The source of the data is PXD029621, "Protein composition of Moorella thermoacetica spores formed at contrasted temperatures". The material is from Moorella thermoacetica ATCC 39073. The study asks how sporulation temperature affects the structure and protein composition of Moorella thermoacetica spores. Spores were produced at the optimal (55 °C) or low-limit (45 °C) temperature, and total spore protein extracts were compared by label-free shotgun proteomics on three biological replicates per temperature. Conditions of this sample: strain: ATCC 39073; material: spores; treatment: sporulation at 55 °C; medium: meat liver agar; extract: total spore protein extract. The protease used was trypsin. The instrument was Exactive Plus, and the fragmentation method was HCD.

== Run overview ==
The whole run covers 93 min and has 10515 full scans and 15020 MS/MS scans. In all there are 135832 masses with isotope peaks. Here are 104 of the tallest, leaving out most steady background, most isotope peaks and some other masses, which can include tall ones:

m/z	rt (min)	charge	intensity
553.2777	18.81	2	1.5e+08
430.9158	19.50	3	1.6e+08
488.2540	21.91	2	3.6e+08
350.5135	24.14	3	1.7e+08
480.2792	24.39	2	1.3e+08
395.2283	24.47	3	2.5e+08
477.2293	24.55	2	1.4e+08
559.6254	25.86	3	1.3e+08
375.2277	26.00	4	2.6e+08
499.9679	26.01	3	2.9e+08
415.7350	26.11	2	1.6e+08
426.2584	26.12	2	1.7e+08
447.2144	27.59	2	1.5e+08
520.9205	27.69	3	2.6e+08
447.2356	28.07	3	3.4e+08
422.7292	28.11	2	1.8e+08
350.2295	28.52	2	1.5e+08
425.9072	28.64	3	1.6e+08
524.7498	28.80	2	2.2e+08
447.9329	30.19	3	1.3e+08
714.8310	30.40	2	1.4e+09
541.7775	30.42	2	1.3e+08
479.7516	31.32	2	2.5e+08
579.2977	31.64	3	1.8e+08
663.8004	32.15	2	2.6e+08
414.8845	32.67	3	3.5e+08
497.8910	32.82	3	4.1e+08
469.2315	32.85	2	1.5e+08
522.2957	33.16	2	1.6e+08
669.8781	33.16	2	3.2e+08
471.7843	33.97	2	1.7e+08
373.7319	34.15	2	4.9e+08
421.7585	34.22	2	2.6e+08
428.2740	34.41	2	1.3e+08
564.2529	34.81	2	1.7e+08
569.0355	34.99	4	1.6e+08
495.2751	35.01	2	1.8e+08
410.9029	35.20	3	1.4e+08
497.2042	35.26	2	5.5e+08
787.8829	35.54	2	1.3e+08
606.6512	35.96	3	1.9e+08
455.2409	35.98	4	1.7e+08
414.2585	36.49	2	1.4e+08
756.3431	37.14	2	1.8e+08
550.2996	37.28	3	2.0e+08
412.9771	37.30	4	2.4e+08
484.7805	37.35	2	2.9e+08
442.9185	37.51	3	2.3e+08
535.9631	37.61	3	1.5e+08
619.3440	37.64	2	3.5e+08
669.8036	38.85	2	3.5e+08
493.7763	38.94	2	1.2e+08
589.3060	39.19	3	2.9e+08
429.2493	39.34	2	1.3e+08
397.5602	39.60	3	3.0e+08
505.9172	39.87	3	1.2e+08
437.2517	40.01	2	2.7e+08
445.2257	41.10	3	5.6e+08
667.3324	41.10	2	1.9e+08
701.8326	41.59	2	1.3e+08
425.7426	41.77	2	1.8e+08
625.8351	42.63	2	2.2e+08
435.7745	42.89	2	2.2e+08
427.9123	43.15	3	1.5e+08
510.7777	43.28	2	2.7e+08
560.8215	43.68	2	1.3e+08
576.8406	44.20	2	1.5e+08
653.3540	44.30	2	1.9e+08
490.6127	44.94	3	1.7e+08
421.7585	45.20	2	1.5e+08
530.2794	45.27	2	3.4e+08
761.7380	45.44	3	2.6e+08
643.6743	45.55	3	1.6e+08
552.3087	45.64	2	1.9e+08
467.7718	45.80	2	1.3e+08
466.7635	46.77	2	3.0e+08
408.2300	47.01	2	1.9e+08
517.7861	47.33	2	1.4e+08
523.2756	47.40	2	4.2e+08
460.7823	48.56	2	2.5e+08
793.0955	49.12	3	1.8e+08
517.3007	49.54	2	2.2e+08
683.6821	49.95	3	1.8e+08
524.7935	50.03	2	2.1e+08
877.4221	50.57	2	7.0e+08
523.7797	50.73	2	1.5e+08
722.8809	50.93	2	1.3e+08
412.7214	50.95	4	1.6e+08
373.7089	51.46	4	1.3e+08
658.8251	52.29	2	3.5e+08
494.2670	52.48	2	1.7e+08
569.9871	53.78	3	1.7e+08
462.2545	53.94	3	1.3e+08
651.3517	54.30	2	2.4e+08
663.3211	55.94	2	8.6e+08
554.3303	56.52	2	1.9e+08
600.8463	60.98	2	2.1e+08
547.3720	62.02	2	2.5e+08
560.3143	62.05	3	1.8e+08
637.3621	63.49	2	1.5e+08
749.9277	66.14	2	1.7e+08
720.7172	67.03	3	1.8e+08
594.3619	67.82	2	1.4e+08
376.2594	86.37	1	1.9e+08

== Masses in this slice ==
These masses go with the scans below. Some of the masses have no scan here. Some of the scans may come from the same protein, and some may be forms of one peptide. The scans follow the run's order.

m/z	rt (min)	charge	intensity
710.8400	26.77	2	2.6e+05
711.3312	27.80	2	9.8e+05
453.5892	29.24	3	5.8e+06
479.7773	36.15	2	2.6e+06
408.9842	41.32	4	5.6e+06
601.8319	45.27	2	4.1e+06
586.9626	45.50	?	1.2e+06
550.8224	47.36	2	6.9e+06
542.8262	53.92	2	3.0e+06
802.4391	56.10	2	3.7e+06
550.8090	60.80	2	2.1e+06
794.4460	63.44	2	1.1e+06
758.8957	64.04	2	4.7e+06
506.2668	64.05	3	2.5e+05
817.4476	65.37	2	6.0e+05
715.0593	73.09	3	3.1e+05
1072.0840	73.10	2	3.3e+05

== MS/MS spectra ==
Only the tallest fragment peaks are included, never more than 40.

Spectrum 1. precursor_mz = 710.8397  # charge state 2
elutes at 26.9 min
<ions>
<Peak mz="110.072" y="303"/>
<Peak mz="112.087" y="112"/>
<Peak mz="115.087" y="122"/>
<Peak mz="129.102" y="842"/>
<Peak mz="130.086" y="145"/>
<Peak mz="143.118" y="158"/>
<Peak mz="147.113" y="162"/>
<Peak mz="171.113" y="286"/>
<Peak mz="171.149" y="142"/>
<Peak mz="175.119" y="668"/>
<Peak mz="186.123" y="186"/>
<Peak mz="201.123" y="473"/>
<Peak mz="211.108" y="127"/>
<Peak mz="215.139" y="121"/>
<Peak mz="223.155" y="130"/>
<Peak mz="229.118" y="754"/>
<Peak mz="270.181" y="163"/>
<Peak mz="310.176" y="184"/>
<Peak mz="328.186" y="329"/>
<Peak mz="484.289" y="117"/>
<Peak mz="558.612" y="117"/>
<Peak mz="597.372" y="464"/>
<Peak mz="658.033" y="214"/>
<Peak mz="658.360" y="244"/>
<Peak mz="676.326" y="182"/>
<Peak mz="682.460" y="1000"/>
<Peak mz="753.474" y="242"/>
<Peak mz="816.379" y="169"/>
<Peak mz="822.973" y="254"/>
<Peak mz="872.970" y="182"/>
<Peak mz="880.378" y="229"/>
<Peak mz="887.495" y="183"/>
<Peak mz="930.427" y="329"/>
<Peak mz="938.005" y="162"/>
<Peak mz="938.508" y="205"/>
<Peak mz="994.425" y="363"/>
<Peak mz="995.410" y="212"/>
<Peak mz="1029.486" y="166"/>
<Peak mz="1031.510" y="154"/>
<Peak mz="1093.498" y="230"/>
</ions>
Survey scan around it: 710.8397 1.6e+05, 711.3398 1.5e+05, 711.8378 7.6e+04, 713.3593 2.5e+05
ID: EVVVNGM[Oxidation]TGEVDR
Certainty: 99%
Peak assignments: 175.119 is y1 +R | 676.326 is y6 | 880.378 is y8 +GM[Oxidation] | 994.425 is y9 +N | 1093.498 is y10 +V | 229.118 is b2 +EV | 328.186 is b3 +V | 816.379 is y8-64 | 930.427 is y9-64 | 211.108 is b2-18 | 310.176 is b3-18 | 201.123 is a2 | 112.087 is R-17 immonium

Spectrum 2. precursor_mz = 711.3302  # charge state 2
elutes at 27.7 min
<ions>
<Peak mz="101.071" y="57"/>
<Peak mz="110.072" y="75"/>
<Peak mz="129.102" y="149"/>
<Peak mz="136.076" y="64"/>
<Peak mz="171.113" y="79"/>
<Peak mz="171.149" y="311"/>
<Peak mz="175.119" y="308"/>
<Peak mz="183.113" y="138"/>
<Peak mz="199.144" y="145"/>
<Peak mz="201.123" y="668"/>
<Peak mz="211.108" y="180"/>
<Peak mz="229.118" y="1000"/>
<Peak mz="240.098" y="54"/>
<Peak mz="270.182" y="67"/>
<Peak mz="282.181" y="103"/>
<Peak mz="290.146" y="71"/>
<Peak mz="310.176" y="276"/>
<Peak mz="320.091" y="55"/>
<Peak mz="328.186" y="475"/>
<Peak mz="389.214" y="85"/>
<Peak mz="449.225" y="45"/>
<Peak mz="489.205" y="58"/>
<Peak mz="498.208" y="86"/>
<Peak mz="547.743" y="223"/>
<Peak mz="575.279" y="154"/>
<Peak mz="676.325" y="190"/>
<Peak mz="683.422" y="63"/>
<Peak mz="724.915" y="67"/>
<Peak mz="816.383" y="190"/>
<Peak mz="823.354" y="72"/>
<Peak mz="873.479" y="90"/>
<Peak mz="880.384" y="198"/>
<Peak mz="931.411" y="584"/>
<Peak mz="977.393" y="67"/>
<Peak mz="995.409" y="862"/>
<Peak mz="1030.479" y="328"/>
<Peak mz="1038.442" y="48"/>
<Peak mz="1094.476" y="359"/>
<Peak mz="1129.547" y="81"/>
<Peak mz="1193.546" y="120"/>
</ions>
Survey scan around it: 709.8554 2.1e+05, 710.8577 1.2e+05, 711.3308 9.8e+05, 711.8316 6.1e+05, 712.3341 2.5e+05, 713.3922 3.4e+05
Against scan 1, this peptide measures about 0.98 Da heavier. Recurring here: scan 1's b2, b3, y1, y6 and y8. Moved by the same mass: that scan's y9 to 995.409, y10 to 1094.476.
ID: EVVVN[Deamidated]GM[Oxidation]TGEVDR
Certainty: 99%
Peak assignments: 175.119 is y1 +R | 290.146 is y2 +D | 389.214 is y3 +V | 575.279 is y5 +GE | 676.325 is y6 +T | 823.354 is y7 +M[Oxidation] | 880.384 is y8 +G | 995.409 is y9 +N[Deamidated] | 498.208 is y9^2 | 1094.476 is y10 +V | 547.743 is y10^2 | 1193.546 is y11 +V | 229.118 is b2 +EV | 328.186 is b3 +V | 816.383 is y8-64 | 931.411 is y9-64 | 977.393 is y9-18 | 489.205 is y9-18^2 | 1030.479 is y10-64 | 1129.547 is y11-64 | 211.108 is b2-18 | 310.176 is b3-18 | 201.123 is a2 | 171.149 is internal VV-28 | 199.144 is internal VV | 320.091 is internal N[Deamidated]GM[Oxidation]

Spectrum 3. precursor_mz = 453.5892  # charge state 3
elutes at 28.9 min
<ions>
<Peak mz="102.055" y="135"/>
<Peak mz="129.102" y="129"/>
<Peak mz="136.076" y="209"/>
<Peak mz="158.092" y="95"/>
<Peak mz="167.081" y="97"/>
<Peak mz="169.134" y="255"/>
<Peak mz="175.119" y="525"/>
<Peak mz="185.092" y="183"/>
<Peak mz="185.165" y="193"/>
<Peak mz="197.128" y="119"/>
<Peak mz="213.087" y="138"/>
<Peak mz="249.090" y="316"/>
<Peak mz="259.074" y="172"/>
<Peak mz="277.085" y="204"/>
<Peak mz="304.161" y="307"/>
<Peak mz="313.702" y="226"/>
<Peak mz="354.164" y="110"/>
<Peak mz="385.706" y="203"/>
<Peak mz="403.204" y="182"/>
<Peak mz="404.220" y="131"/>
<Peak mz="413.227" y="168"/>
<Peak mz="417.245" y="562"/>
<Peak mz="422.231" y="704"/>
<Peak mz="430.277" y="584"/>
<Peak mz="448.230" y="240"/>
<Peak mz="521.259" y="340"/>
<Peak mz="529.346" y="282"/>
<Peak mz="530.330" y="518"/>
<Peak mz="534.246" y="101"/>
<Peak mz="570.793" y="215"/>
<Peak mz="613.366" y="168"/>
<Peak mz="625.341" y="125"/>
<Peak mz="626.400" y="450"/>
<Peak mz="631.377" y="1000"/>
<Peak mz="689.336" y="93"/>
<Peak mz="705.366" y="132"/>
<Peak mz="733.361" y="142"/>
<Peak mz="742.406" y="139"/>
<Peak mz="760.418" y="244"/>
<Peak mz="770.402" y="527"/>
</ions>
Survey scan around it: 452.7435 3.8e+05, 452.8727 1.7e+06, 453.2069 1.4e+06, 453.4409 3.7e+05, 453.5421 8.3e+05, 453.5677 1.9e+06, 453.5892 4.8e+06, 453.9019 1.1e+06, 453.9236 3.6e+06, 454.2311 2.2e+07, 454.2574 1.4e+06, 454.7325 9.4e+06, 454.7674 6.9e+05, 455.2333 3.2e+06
ID: YRQPSTPVGVVR
Certainty: 90%
Peak assignments: 175.119 is y1 +R | 430.277 is y4 +GVV | 529.346 is y5 +V | 626.400 is y6 +P | 313.702 is y6^2 | 448.230 is b3 +YRQ | 733.361 is b6 +PST | 158.092 is y1-17 | 705.366 is a6 | 136.076 is Y immonium
Apparently also in the isolation window: M[Oxidation]ETLLER, 2+, precursor 454.23. Ions: 277.085 is b2 | 304.161 is y2 | 417.245 is y3 | 530.330 is y4 | 631.377 is y5 | 760.418 is y6

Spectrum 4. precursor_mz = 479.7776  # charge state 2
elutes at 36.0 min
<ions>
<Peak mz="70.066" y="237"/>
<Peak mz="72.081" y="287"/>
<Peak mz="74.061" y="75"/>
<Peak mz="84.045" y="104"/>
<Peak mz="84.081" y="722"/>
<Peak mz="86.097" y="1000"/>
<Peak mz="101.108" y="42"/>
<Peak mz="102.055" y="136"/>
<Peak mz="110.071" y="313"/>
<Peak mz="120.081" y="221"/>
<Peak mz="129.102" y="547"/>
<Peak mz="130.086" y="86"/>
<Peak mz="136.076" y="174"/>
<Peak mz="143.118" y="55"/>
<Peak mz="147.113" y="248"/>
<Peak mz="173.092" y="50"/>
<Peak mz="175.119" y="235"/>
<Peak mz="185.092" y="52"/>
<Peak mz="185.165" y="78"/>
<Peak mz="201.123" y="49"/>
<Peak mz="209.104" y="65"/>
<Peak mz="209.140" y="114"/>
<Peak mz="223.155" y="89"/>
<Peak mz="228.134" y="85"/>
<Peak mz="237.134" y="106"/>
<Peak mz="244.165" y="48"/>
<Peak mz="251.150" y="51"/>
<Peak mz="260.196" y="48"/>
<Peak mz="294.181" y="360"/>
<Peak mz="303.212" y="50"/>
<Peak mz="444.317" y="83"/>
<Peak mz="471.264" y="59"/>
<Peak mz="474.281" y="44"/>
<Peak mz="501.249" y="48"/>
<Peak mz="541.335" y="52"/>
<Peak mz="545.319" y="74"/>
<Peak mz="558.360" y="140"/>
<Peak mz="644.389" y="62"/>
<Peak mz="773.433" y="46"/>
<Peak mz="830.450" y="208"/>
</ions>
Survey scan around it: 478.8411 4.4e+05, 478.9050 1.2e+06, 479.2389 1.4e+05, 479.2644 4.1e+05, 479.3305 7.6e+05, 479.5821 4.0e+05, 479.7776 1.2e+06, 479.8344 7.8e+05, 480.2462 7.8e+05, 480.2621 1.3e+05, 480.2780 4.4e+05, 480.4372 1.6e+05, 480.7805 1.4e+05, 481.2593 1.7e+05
ID: KGEVAWLR
Certainty: 99%
Peak assignments: 175.119 is y1 +R | 474.281 is y3 +WL | 545.319 is y4 +A | 644.389 is y5 +V | 773.433 is y6 +E | 830.450 is y7 +G | 101.108 is a1 | 471.264 is precursor-17^2 | 72.081 is V immonium | 84.045 is E-18 immonium | 84.081 is K-17 immonium | 86.097 is L/I immonium | 102.055 is E immonium

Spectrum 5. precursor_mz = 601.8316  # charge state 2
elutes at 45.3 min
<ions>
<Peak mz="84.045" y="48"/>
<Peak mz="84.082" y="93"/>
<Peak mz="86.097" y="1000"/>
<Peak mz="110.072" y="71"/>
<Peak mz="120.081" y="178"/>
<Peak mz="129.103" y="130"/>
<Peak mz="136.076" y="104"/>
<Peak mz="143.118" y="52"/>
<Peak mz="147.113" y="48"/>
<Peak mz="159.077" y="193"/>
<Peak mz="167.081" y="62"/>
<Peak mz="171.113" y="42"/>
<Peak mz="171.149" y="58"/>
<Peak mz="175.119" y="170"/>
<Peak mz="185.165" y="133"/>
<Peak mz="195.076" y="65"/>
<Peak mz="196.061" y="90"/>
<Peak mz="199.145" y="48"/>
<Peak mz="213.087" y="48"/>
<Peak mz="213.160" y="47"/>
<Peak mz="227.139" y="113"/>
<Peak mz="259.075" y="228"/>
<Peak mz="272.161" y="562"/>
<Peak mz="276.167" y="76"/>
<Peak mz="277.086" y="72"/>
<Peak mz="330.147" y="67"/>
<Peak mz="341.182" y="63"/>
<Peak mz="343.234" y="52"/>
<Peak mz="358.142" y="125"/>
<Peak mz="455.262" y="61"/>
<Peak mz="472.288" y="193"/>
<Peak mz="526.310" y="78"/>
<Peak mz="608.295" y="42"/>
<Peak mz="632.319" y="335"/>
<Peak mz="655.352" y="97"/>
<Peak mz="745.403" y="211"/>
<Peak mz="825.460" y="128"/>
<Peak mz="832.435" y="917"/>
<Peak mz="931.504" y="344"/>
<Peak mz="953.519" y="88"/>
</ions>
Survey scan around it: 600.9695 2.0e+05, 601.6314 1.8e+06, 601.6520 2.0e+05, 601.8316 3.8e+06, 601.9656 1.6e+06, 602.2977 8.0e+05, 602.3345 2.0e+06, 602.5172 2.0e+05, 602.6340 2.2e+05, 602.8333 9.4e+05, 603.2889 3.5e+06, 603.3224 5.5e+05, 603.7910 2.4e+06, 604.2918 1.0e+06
ID: TGLVSIC[Carbamidomethyl]PVTR
Certainty: 99%
Peak assignments: 175.119 is y1 +R | 276.167 is y2 +T | 472.288 is y4 +PV | 632.319 is y5 +C[Carbamidomethyl] | 745.403 is y6 +I | 832.435 is y7 +S | 931.504 is y8 +V | 159.077 is b2 +TG | 272.161 is b3 +L | 455.262 is y4-17 | 143.118 is internal GL-28 | 171.113 is internal GL | 185.165 is internal LV-28 | 213.160 is internal LV | 86.097 is L/I immonium

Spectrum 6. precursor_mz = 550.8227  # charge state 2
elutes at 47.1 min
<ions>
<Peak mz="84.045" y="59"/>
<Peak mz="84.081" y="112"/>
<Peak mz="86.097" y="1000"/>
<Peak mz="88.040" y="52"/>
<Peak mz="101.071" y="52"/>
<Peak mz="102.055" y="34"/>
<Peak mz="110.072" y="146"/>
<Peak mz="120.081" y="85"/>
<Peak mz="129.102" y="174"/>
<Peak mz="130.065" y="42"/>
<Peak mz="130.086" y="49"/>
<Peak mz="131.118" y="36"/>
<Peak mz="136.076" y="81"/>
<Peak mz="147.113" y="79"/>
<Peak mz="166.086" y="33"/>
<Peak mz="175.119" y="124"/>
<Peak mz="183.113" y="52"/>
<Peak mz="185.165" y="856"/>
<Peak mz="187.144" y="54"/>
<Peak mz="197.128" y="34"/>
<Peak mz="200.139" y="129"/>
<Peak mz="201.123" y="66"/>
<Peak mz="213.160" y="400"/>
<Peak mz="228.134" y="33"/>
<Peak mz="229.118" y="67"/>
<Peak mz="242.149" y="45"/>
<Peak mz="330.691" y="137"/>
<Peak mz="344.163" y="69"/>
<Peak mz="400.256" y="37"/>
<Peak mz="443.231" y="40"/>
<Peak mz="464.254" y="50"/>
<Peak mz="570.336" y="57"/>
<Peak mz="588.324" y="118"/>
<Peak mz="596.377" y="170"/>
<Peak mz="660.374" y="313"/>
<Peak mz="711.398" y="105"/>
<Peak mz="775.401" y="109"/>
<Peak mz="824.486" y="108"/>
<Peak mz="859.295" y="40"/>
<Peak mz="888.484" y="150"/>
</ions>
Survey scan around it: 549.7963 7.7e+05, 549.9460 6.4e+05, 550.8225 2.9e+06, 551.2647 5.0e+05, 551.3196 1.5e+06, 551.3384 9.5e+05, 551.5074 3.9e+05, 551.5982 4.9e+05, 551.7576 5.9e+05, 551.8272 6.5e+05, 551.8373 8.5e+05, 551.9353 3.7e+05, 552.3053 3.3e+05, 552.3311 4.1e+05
ID: LVIDPVM[Oxidation]VAK
Certainty: 99%
Peak assignments: 147.113 is y1 +K | 464.254 is y4 +M[Oxidation]VA | 660.374 is y6 +PV | 330.691 is y6^2 | 775.401 is y7 +D | 888.484 is y8 +I | 213.160 is b2 +LV | 129.102 is y1-18 | 130.086 is y1-17 | 200.139 is y2-18 | 201.123 is y2-17 | 400.256 is y4-64 | 596.377 is y6-64 | 711.398 is y7-64 | 824.486 is y8-64 | 185.165 is a2 | 197.128 is internal PV | 229.118 is internal ID | 344.163 is internal PVM[Oxidation] | 443.231 is internal PVM[Oxidation]V | 84.081 is K-17 immonium | 86.097 is L/I immonium | 88.040 is D immonium

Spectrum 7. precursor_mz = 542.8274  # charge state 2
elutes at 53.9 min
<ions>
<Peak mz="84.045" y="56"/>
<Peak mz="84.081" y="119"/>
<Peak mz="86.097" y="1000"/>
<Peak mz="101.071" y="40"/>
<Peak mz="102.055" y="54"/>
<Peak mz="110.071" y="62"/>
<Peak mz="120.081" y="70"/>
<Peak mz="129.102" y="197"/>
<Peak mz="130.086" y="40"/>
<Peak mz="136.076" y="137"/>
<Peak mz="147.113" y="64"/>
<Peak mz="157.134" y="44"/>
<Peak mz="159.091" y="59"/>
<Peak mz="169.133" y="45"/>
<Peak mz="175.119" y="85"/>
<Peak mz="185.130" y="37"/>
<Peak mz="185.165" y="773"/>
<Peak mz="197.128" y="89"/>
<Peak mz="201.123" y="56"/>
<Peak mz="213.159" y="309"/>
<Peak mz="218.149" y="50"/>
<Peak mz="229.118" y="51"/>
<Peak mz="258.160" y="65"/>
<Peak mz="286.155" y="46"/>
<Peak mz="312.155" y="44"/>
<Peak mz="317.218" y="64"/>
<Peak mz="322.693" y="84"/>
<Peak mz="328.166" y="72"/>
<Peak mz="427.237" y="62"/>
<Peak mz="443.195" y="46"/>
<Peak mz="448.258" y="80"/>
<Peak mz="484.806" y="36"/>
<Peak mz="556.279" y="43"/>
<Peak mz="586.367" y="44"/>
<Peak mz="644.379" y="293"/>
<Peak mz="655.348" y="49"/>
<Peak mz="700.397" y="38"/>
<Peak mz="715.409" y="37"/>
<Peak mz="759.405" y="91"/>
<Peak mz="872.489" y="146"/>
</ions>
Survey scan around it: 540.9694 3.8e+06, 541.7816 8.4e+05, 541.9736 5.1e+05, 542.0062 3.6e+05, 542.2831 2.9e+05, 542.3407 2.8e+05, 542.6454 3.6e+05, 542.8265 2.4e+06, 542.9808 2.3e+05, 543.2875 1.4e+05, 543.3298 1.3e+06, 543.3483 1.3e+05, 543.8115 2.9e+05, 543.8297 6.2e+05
Compared with scan 6, this peptide measures about 15.99 Da lighter. The peaks in common include that scan's b2 and y1. Moved by the same mass, divided by the ion's charge: that scan's y4 to 448.258, y6 to 644.379, y6^2 to 322.693, y7 to 759.405, y8 to 872.489.
ID: LVIDPVMVAK
Certainty: 99%
Peak assignments: 147.113 is y1 +K | 218.149 is y2 +A | 317.218 is y3 +V | 448.258 is y4 +M | 644.379 is y6 +PV | 322.693 is y6^2 | 759.405 is y7 +D | 872.489 is y8 +I | 213.159 is b2 +LV | 129.102 is y1-18 | 130.086 is y1-17 | 201.123 is y2-17 | 185.165 is a2 | 169.133 is internal PV-28 | 197.128 is internal PV | 229.118 is internal ID | 312.155 is internal DPV | 328.166 is internal PVM | 427.237 is internal PVMV | 443.195 is internal DPVM | 84.081 is K-17 immonium | 86.097 is L/I immonium

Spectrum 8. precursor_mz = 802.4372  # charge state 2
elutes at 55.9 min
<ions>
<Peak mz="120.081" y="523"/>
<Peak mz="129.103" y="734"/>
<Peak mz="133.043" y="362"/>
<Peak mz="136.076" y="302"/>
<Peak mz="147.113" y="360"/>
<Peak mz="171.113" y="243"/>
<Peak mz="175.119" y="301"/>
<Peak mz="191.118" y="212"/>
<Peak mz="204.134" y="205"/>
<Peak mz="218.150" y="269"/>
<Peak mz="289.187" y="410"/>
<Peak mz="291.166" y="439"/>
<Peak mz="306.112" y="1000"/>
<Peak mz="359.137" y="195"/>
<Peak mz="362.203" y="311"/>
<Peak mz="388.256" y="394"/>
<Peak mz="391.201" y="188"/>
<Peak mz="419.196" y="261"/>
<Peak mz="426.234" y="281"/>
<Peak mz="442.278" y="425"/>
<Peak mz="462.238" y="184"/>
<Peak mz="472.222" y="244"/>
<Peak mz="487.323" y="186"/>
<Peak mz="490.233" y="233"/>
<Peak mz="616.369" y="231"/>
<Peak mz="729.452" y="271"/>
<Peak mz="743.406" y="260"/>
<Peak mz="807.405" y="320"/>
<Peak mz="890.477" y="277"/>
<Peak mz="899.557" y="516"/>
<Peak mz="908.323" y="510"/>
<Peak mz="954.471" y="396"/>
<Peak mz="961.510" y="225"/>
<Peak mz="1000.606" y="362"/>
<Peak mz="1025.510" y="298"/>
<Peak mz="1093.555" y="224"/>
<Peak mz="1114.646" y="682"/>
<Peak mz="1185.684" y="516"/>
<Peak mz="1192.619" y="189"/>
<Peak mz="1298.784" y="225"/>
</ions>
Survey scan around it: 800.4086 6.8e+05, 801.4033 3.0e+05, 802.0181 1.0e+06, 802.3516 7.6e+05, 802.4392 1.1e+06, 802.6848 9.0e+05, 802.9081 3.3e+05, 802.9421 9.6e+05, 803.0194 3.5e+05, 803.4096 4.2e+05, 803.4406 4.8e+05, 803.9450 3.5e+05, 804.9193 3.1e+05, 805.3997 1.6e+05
ID: TGM[Oxidation]LANTGIIEVVAAK
Certainty: 99%
Peak assignments: 147.113 is y1 +K | 218.150 is y2 +A | 289.187 is y3 +A | 388.256 is y4 +V | 487.323 is y5 +V | 616.369 is y6 +E | 729.452 is y7 +I | 899.557 is y9 +GI | 1000.606 is y10 +T | 1114.646 is y11 +N | 1185.684 is y12 +A | 306.112 is b3 +TGM[Oxidation] | 419.196 is b4 +L | 490.233 is b5 +A | 129.103 is y1-18 | 743.406 is y15-17^2 | 426.234 is b5-64 | 472.222 is b5-18 | 391.201 is a4 | 462.238 is a5 | 171.113 is internal GI

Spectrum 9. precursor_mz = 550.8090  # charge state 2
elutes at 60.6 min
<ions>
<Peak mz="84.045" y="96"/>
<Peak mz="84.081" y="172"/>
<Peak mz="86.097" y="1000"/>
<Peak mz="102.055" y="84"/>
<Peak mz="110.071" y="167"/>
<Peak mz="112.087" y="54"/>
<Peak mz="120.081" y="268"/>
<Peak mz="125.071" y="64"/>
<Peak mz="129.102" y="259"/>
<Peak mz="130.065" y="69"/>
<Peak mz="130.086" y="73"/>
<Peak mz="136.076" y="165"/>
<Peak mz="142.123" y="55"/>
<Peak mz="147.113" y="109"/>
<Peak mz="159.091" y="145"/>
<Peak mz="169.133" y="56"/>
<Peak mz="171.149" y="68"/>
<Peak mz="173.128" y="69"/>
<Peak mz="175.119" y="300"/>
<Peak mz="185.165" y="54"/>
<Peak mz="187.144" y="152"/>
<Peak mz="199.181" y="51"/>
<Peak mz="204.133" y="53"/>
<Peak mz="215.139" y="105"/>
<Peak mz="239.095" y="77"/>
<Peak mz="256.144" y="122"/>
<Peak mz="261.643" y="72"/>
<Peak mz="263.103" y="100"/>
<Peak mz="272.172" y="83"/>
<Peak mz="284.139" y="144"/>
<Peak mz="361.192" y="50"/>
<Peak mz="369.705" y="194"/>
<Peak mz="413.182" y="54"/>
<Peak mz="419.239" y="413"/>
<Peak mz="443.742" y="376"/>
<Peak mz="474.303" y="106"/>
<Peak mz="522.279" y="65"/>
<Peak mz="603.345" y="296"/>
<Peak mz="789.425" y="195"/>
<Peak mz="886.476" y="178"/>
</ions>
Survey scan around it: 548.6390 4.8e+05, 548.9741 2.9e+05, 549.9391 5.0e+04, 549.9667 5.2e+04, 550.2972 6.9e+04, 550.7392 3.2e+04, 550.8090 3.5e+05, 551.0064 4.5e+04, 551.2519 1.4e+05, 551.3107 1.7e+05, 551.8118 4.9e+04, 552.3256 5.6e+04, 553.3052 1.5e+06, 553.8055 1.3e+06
ID: LTPWEVISR
Certainty: 99%
Peak assignments: 175.119 is y1 +R | 474.303 is y4 +VIS | 603.345 is y5 +E | 789.425 is y6 +W | 886.476 is y7 +P | 443.742 is y7^2 | 215.139 is b2 +LT | 187.144 is a2 | 256.144 is internal PW-28 | 284.139 is internal PW | 413.182 is internal PWE | 84.045 is E-18 immonium | 86.097 is L/I immonium | 102.055 is E immonium | 112.087 is R-17 immonium | 159.091 is W immonium

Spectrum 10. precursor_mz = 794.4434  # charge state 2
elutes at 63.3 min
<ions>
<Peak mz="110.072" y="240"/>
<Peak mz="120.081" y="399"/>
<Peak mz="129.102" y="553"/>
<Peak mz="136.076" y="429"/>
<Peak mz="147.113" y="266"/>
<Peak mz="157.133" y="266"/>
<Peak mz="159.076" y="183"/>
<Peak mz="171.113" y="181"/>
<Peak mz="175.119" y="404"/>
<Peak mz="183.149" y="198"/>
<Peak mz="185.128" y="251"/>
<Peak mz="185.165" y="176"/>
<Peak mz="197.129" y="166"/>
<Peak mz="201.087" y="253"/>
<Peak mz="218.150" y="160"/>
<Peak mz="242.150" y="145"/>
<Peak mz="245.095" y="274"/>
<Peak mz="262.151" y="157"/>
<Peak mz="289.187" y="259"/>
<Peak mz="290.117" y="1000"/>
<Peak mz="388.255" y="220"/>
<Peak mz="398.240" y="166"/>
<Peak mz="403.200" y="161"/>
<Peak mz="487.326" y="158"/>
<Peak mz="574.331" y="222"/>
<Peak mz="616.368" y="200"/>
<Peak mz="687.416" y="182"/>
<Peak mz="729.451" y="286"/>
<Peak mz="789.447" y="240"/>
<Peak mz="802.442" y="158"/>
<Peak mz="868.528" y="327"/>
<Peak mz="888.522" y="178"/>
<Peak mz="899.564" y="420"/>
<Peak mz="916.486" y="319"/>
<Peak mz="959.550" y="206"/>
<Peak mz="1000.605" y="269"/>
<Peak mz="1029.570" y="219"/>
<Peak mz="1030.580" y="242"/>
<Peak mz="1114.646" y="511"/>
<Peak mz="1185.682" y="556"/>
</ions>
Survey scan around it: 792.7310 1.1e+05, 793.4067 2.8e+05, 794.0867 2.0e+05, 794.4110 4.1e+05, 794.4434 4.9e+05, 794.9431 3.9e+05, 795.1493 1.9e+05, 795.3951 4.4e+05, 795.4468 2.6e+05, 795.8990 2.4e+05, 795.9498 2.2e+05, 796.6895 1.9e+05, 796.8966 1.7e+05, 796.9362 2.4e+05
Relative to scan 8, the neutral mass is about 15.99 Da lighter. Shared peaks include scan 8's y4, y5, y6, y7, y9, y10, y11 and y12. Moved by the same mass: that scan's b3 to 290.117, b4 to 403.200.
ID: TGMLANTGIIEVVAAK
Certainty: 99%
Peak assignments: 147.113 is y1 +K | 218.150 is y2 +A | 289.187 is y3 +A | 388.255 is y4 +V | 487.326 is y5 +V | 616.368 is y6 +E | 729.451 is y7 +I | 899.564 is y9 +GI | 1000.605 is y10 +T | 1114.646 is y11 +N | 1185.682 is y12 +A | 159.076 is b2 +TG | 290.117 is b3 +M | 403.200 is b4 +L | 129.102 is y1-18 | 157.133 is internal LA-28 | 171.113 is internal GI | 185.128 is internal LA | 242.150 is internal VAA

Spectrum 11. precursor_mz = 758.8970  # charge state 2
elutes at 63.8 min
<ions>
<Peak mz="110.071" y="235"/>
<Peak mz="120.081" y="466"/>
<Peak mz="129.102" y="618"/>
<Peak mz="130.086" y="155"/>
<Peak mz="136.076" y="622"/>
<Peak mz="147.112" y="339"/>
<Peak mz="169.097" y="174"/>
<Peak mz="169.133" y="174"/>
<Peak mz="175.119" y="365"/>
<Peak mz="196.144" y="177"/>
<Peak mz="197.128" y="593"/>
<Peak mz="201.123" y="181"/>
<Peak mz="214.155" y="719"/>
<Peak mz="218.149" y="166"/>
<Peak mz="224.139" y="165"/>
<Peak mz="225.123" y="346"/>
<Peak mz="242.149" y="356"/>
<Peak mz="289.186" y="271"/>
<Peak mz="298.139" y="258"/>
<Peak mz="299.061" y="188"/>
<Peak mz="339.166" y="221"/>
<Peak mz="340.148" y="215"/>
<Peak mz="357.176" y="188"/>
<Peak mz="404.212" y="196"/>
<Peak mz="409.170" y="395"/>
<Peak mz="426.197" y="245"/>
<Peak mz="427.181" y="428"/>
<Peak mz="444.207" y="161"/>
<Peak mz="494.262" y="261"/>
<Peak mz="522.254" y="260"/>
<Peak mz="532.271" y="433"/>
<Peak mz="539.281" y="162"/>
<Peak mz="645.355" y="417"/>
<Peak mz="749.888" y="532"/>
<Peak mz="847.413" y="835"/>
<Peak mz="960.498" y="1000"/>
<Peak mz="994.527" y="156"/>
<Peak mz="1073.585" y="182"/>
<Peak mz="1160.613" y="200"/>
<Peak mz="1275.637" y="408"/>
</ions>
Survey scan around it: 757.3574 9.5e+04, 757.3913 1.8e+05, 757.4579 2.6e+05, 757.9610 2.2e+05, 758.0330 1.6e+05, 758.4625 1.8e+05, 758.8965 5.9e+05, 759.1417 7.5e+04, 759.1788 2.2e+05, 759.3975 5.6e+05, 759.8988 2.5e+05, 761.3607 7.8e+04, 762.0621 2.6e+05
ID: QLDSILSDIGADAAK
Certainty: 99%
Peak assignments: 147.112 is y1 +K | 218.149 is y2 +A | 289.186 is y3 +A | 404.212 is y4 +D | 532.271 is y6 +GA | 645.355 is y7 +I | 847.413 is y9 +SD | 960.498 is y10 +L | 1073.585 is y11 +I | 1160.613 is y12 +S | 1275.637 is y13 +D | 242.149 is b2 +QL | 357.176 is b3 +D | 444.207 is b4 +S | 129.102 is y1-18 | 130.086 is y1-17 | 201.123 is y2-17 | 224.139 is b2-18 | 225.123 is b2-17 | 339.166 is b3-18 | 340.148 is b3-17 | 426.197 is b4-18 | 427.181 is b4-17 | 539.281 is b5-18 | 214.155 is a2 | 749.888 is precursor-18^2

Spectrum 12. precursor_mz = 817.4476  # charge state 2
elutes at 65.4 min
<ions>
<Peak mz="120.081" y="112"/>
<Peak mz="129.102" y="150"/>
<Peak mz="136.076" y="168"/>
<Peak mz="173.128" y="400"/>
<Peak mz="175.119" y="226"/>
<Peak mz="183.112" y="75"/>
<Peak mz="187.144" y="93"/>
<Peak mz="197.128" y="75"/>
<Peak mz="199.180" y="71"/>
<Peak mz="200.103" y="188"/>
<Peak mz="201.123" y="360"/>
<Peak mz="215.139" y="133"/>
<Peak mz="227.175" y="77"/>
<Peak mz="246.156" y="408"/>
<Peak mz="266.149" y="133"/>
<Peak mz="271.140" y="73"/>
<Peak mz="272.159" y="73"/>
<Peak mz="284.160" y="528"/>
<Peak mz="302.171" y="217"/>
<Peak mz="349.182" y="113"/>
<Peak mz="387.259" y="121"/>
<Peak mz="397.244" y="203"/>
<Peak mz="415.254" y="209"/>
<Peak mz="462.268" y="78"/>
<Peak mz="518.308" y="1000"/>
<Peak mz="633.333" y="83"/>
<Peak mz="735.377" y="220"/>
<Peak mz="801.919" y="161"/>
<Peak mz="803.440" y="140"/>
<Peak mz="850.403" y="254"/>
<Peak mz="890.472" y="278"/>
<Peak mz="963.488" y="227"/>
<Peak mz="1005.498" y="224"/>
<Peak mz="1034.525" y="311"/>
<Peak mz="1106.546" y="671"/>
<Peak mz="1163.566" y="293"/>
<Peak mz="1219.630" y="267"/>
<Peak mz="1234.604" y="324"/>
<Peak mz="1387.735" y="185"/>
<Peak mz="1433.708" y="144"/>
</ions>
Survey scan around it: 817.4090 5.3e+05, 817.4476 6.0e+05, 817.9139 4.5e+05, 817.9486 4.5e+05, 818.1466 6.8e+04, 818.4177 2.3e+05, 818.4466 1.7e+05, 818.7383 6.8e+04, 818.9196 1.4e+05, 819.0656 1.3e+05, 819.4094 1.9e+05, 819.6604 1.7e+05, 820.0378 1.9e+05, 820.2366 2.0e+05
ID: ISTLITDSGIDPVFR
Certainty: 90%
Peak assignments: 175.119 is y1 +R | 518.308 is y4 +PVF | 633.333 is y5 +D | 803.440 is y7 +GI | 890.472 is y8 +S | 1005.498 is y9 +D | 1106.546 is y10 +T | 1219.630 is y11 +I | 201.123 is b2 +IS | 302.171 is b3 +T | 415.254 is b4 +L | 183.112 is b2-18 | 284.160 is b3-18 | 397.244 is b4-18 | 173.128 is a2 | 387.259 is a4 | 187.144 is internal TL-28 | 197.128 is internal PV | 199.180 is internal LI-28 | 215.139 is internal TL | 227.175 is internal LI | 120.081 is F immonium

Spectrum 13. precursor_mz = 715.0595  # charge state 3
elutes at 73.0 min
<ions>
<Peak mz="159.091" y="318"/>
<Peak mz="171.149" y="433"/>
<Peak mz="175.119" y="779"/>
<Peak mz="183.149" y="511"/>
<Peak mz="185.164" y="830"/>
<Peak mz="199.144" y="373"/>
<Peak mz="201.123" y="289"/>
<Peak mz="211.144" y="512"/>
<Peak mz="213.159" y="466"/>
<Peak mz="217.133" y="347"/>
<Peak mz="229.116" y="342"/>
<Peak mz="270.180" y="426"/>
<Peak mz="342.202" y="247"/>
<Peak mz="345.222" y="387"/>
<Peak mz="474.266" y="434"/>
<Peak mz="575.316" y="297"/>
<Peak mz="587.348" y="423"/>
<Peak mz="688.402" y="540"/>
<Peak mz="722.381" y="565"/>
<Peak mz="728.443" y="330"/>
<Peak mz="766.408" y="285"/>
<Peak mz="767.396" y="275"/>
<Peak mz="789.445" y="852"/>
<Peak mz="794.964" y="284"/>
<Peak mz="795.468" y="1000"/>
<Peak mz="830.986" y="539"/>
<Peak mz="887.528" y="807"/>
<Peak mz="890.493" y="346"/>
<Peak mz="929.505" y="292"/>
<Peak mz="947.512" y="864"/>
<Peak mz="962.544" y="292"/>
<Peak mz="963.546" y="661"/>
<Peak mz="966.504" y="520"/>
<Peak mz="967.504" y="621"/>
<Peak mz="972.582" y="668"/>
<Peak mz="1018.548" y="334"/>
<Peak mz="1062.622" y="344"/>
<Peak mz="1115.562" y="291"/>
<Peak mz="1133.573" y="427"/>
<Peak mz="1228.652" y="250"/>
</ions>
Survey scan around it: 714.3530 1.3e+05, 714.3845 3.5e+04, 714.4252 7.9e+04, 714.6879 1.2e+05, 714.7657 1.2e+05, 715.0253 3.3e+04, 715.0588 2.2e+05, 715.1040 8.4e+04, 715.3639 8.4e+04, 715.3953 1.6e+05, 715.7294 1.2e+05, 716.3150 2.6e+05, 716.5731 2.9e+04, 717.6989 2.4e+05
ID: LVENAGSIILDAGTTTLEVAR
Certainty: 99%
Peak assignments: 175.119 is y1 +R | 345.222 is y3 +VA | 474.266 is y4 +E | 587.348 is y5 +L | 688.402 is y6 +T | 789.445 is y7 +T | 890.493 is y8 +T | 947.512 is y9 +G | 1018.548 is y10 +A | 1133.573 is y11 +D | 213.159 is b2 +LV | 342.202 is b3 +E | 929.505 is y9-18 | 1115.562 is y11-18 | 1228.652 is y12-18 | 766.408 is b8-18 | 767.396 is b8-17 | 185.164 is a2 | 201.123 is internal SI | 229.116 is internal VE

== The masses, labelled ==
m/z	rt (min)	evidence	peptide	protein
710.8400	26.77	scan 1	EVVVNGM[Oxidation]TGEVDR	Precorrin-3 methyltransferase (Q2RJI1)
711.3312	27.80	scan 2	EVVVN[Deamidated]GM[Oxidation]TGEVDR	Precorrin-3 methyltransferase (Q2RJI1)
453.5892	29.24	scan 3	YRQPSTPVGVVR	Precorrin-3 methyltransferase (Q2RJI1)
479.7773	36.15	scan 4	KGEVAWLR	Precorrin-3 methyltransferase (Q2RJI1)
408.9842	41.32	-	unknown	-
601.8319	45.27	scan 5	TGLVSIC[Carbamidomethyl]PVTR	Transcriptional regulator, DeoR family (Q2RL81)
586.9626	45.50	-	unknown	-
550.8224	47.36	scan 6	LVIDPVM[Oxidation]VAK	Hydroxymethylpyrimidine/phosphomethylpyrimidine kinase (Q2RK55)
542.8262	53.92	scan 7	LVIDPVMVAK	Hydroxymethylpyrimidine/phosphomethylpyrimidine kinase (Q2RK55)
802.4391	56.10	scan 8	TGM[Oxidation]LANTGIIEVVAAK	Hydroxymethylpyrimidine/phosphomethylpyrimidine kinase (Q2RK55)
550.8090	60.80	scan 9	LTPWEVISR	Precorrin-3 methyltransferase (Q2RJI1)
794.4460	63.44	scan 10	TGMLANTGIIEVVAAK	Hydroxymethylpyrimidine/phosphomethylpyrimidine kinase (Q2RK55)
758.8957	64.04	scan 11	QLDSILSDIGADAAK	Hydroxymethylpyrimidine/phosphomethylpyrimidine kinase (Q2RK55)
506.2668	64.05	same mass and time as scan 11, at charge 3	QLDSILSDIGADAAK	Hydroxymethylpyrimidine/phosphomethylpyrimidine kinase (Q2RK55)
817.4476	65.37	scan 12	ISTLITDSGIDPVFR	Transcriptional regulator, DeoR family (Q2RL81)
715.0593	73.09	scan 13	LVENAGSIILDAGTTTLEVAR	Transcriptional regulator, DeoR family (Q2RL81)
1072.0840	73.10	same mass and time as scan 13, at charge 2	LVENAGSIILDAGTTTLEVAR	Transcriptional regulator, DeoR family (Q2RL81)

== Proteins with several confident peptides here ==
- Scans 1, 2, 3, 4 and 9: 4 peptides of Precorrin-3 methyltransferase (Moth_1094, Q2RJI1). These scans cover residues 45-57, 136-144, 180-191 and 196-203 of its 241 residues.
- Scans 5, 12 and 13: 3 peptides of Transcriptional regulator, DeoR family (Moth_0478, Q2RL81). These scans cover residues 89-109 and 215-240 of its 254 residues.
- Scans 6, 7, 8, 10 and 11: 3 peptides of Hydroxymethylpyrimidine/phosphomethylpyrimidine kinase (Moth_0867, Q2RK55). These scans cover residues 61-91 and 100-109 of its 264 residues.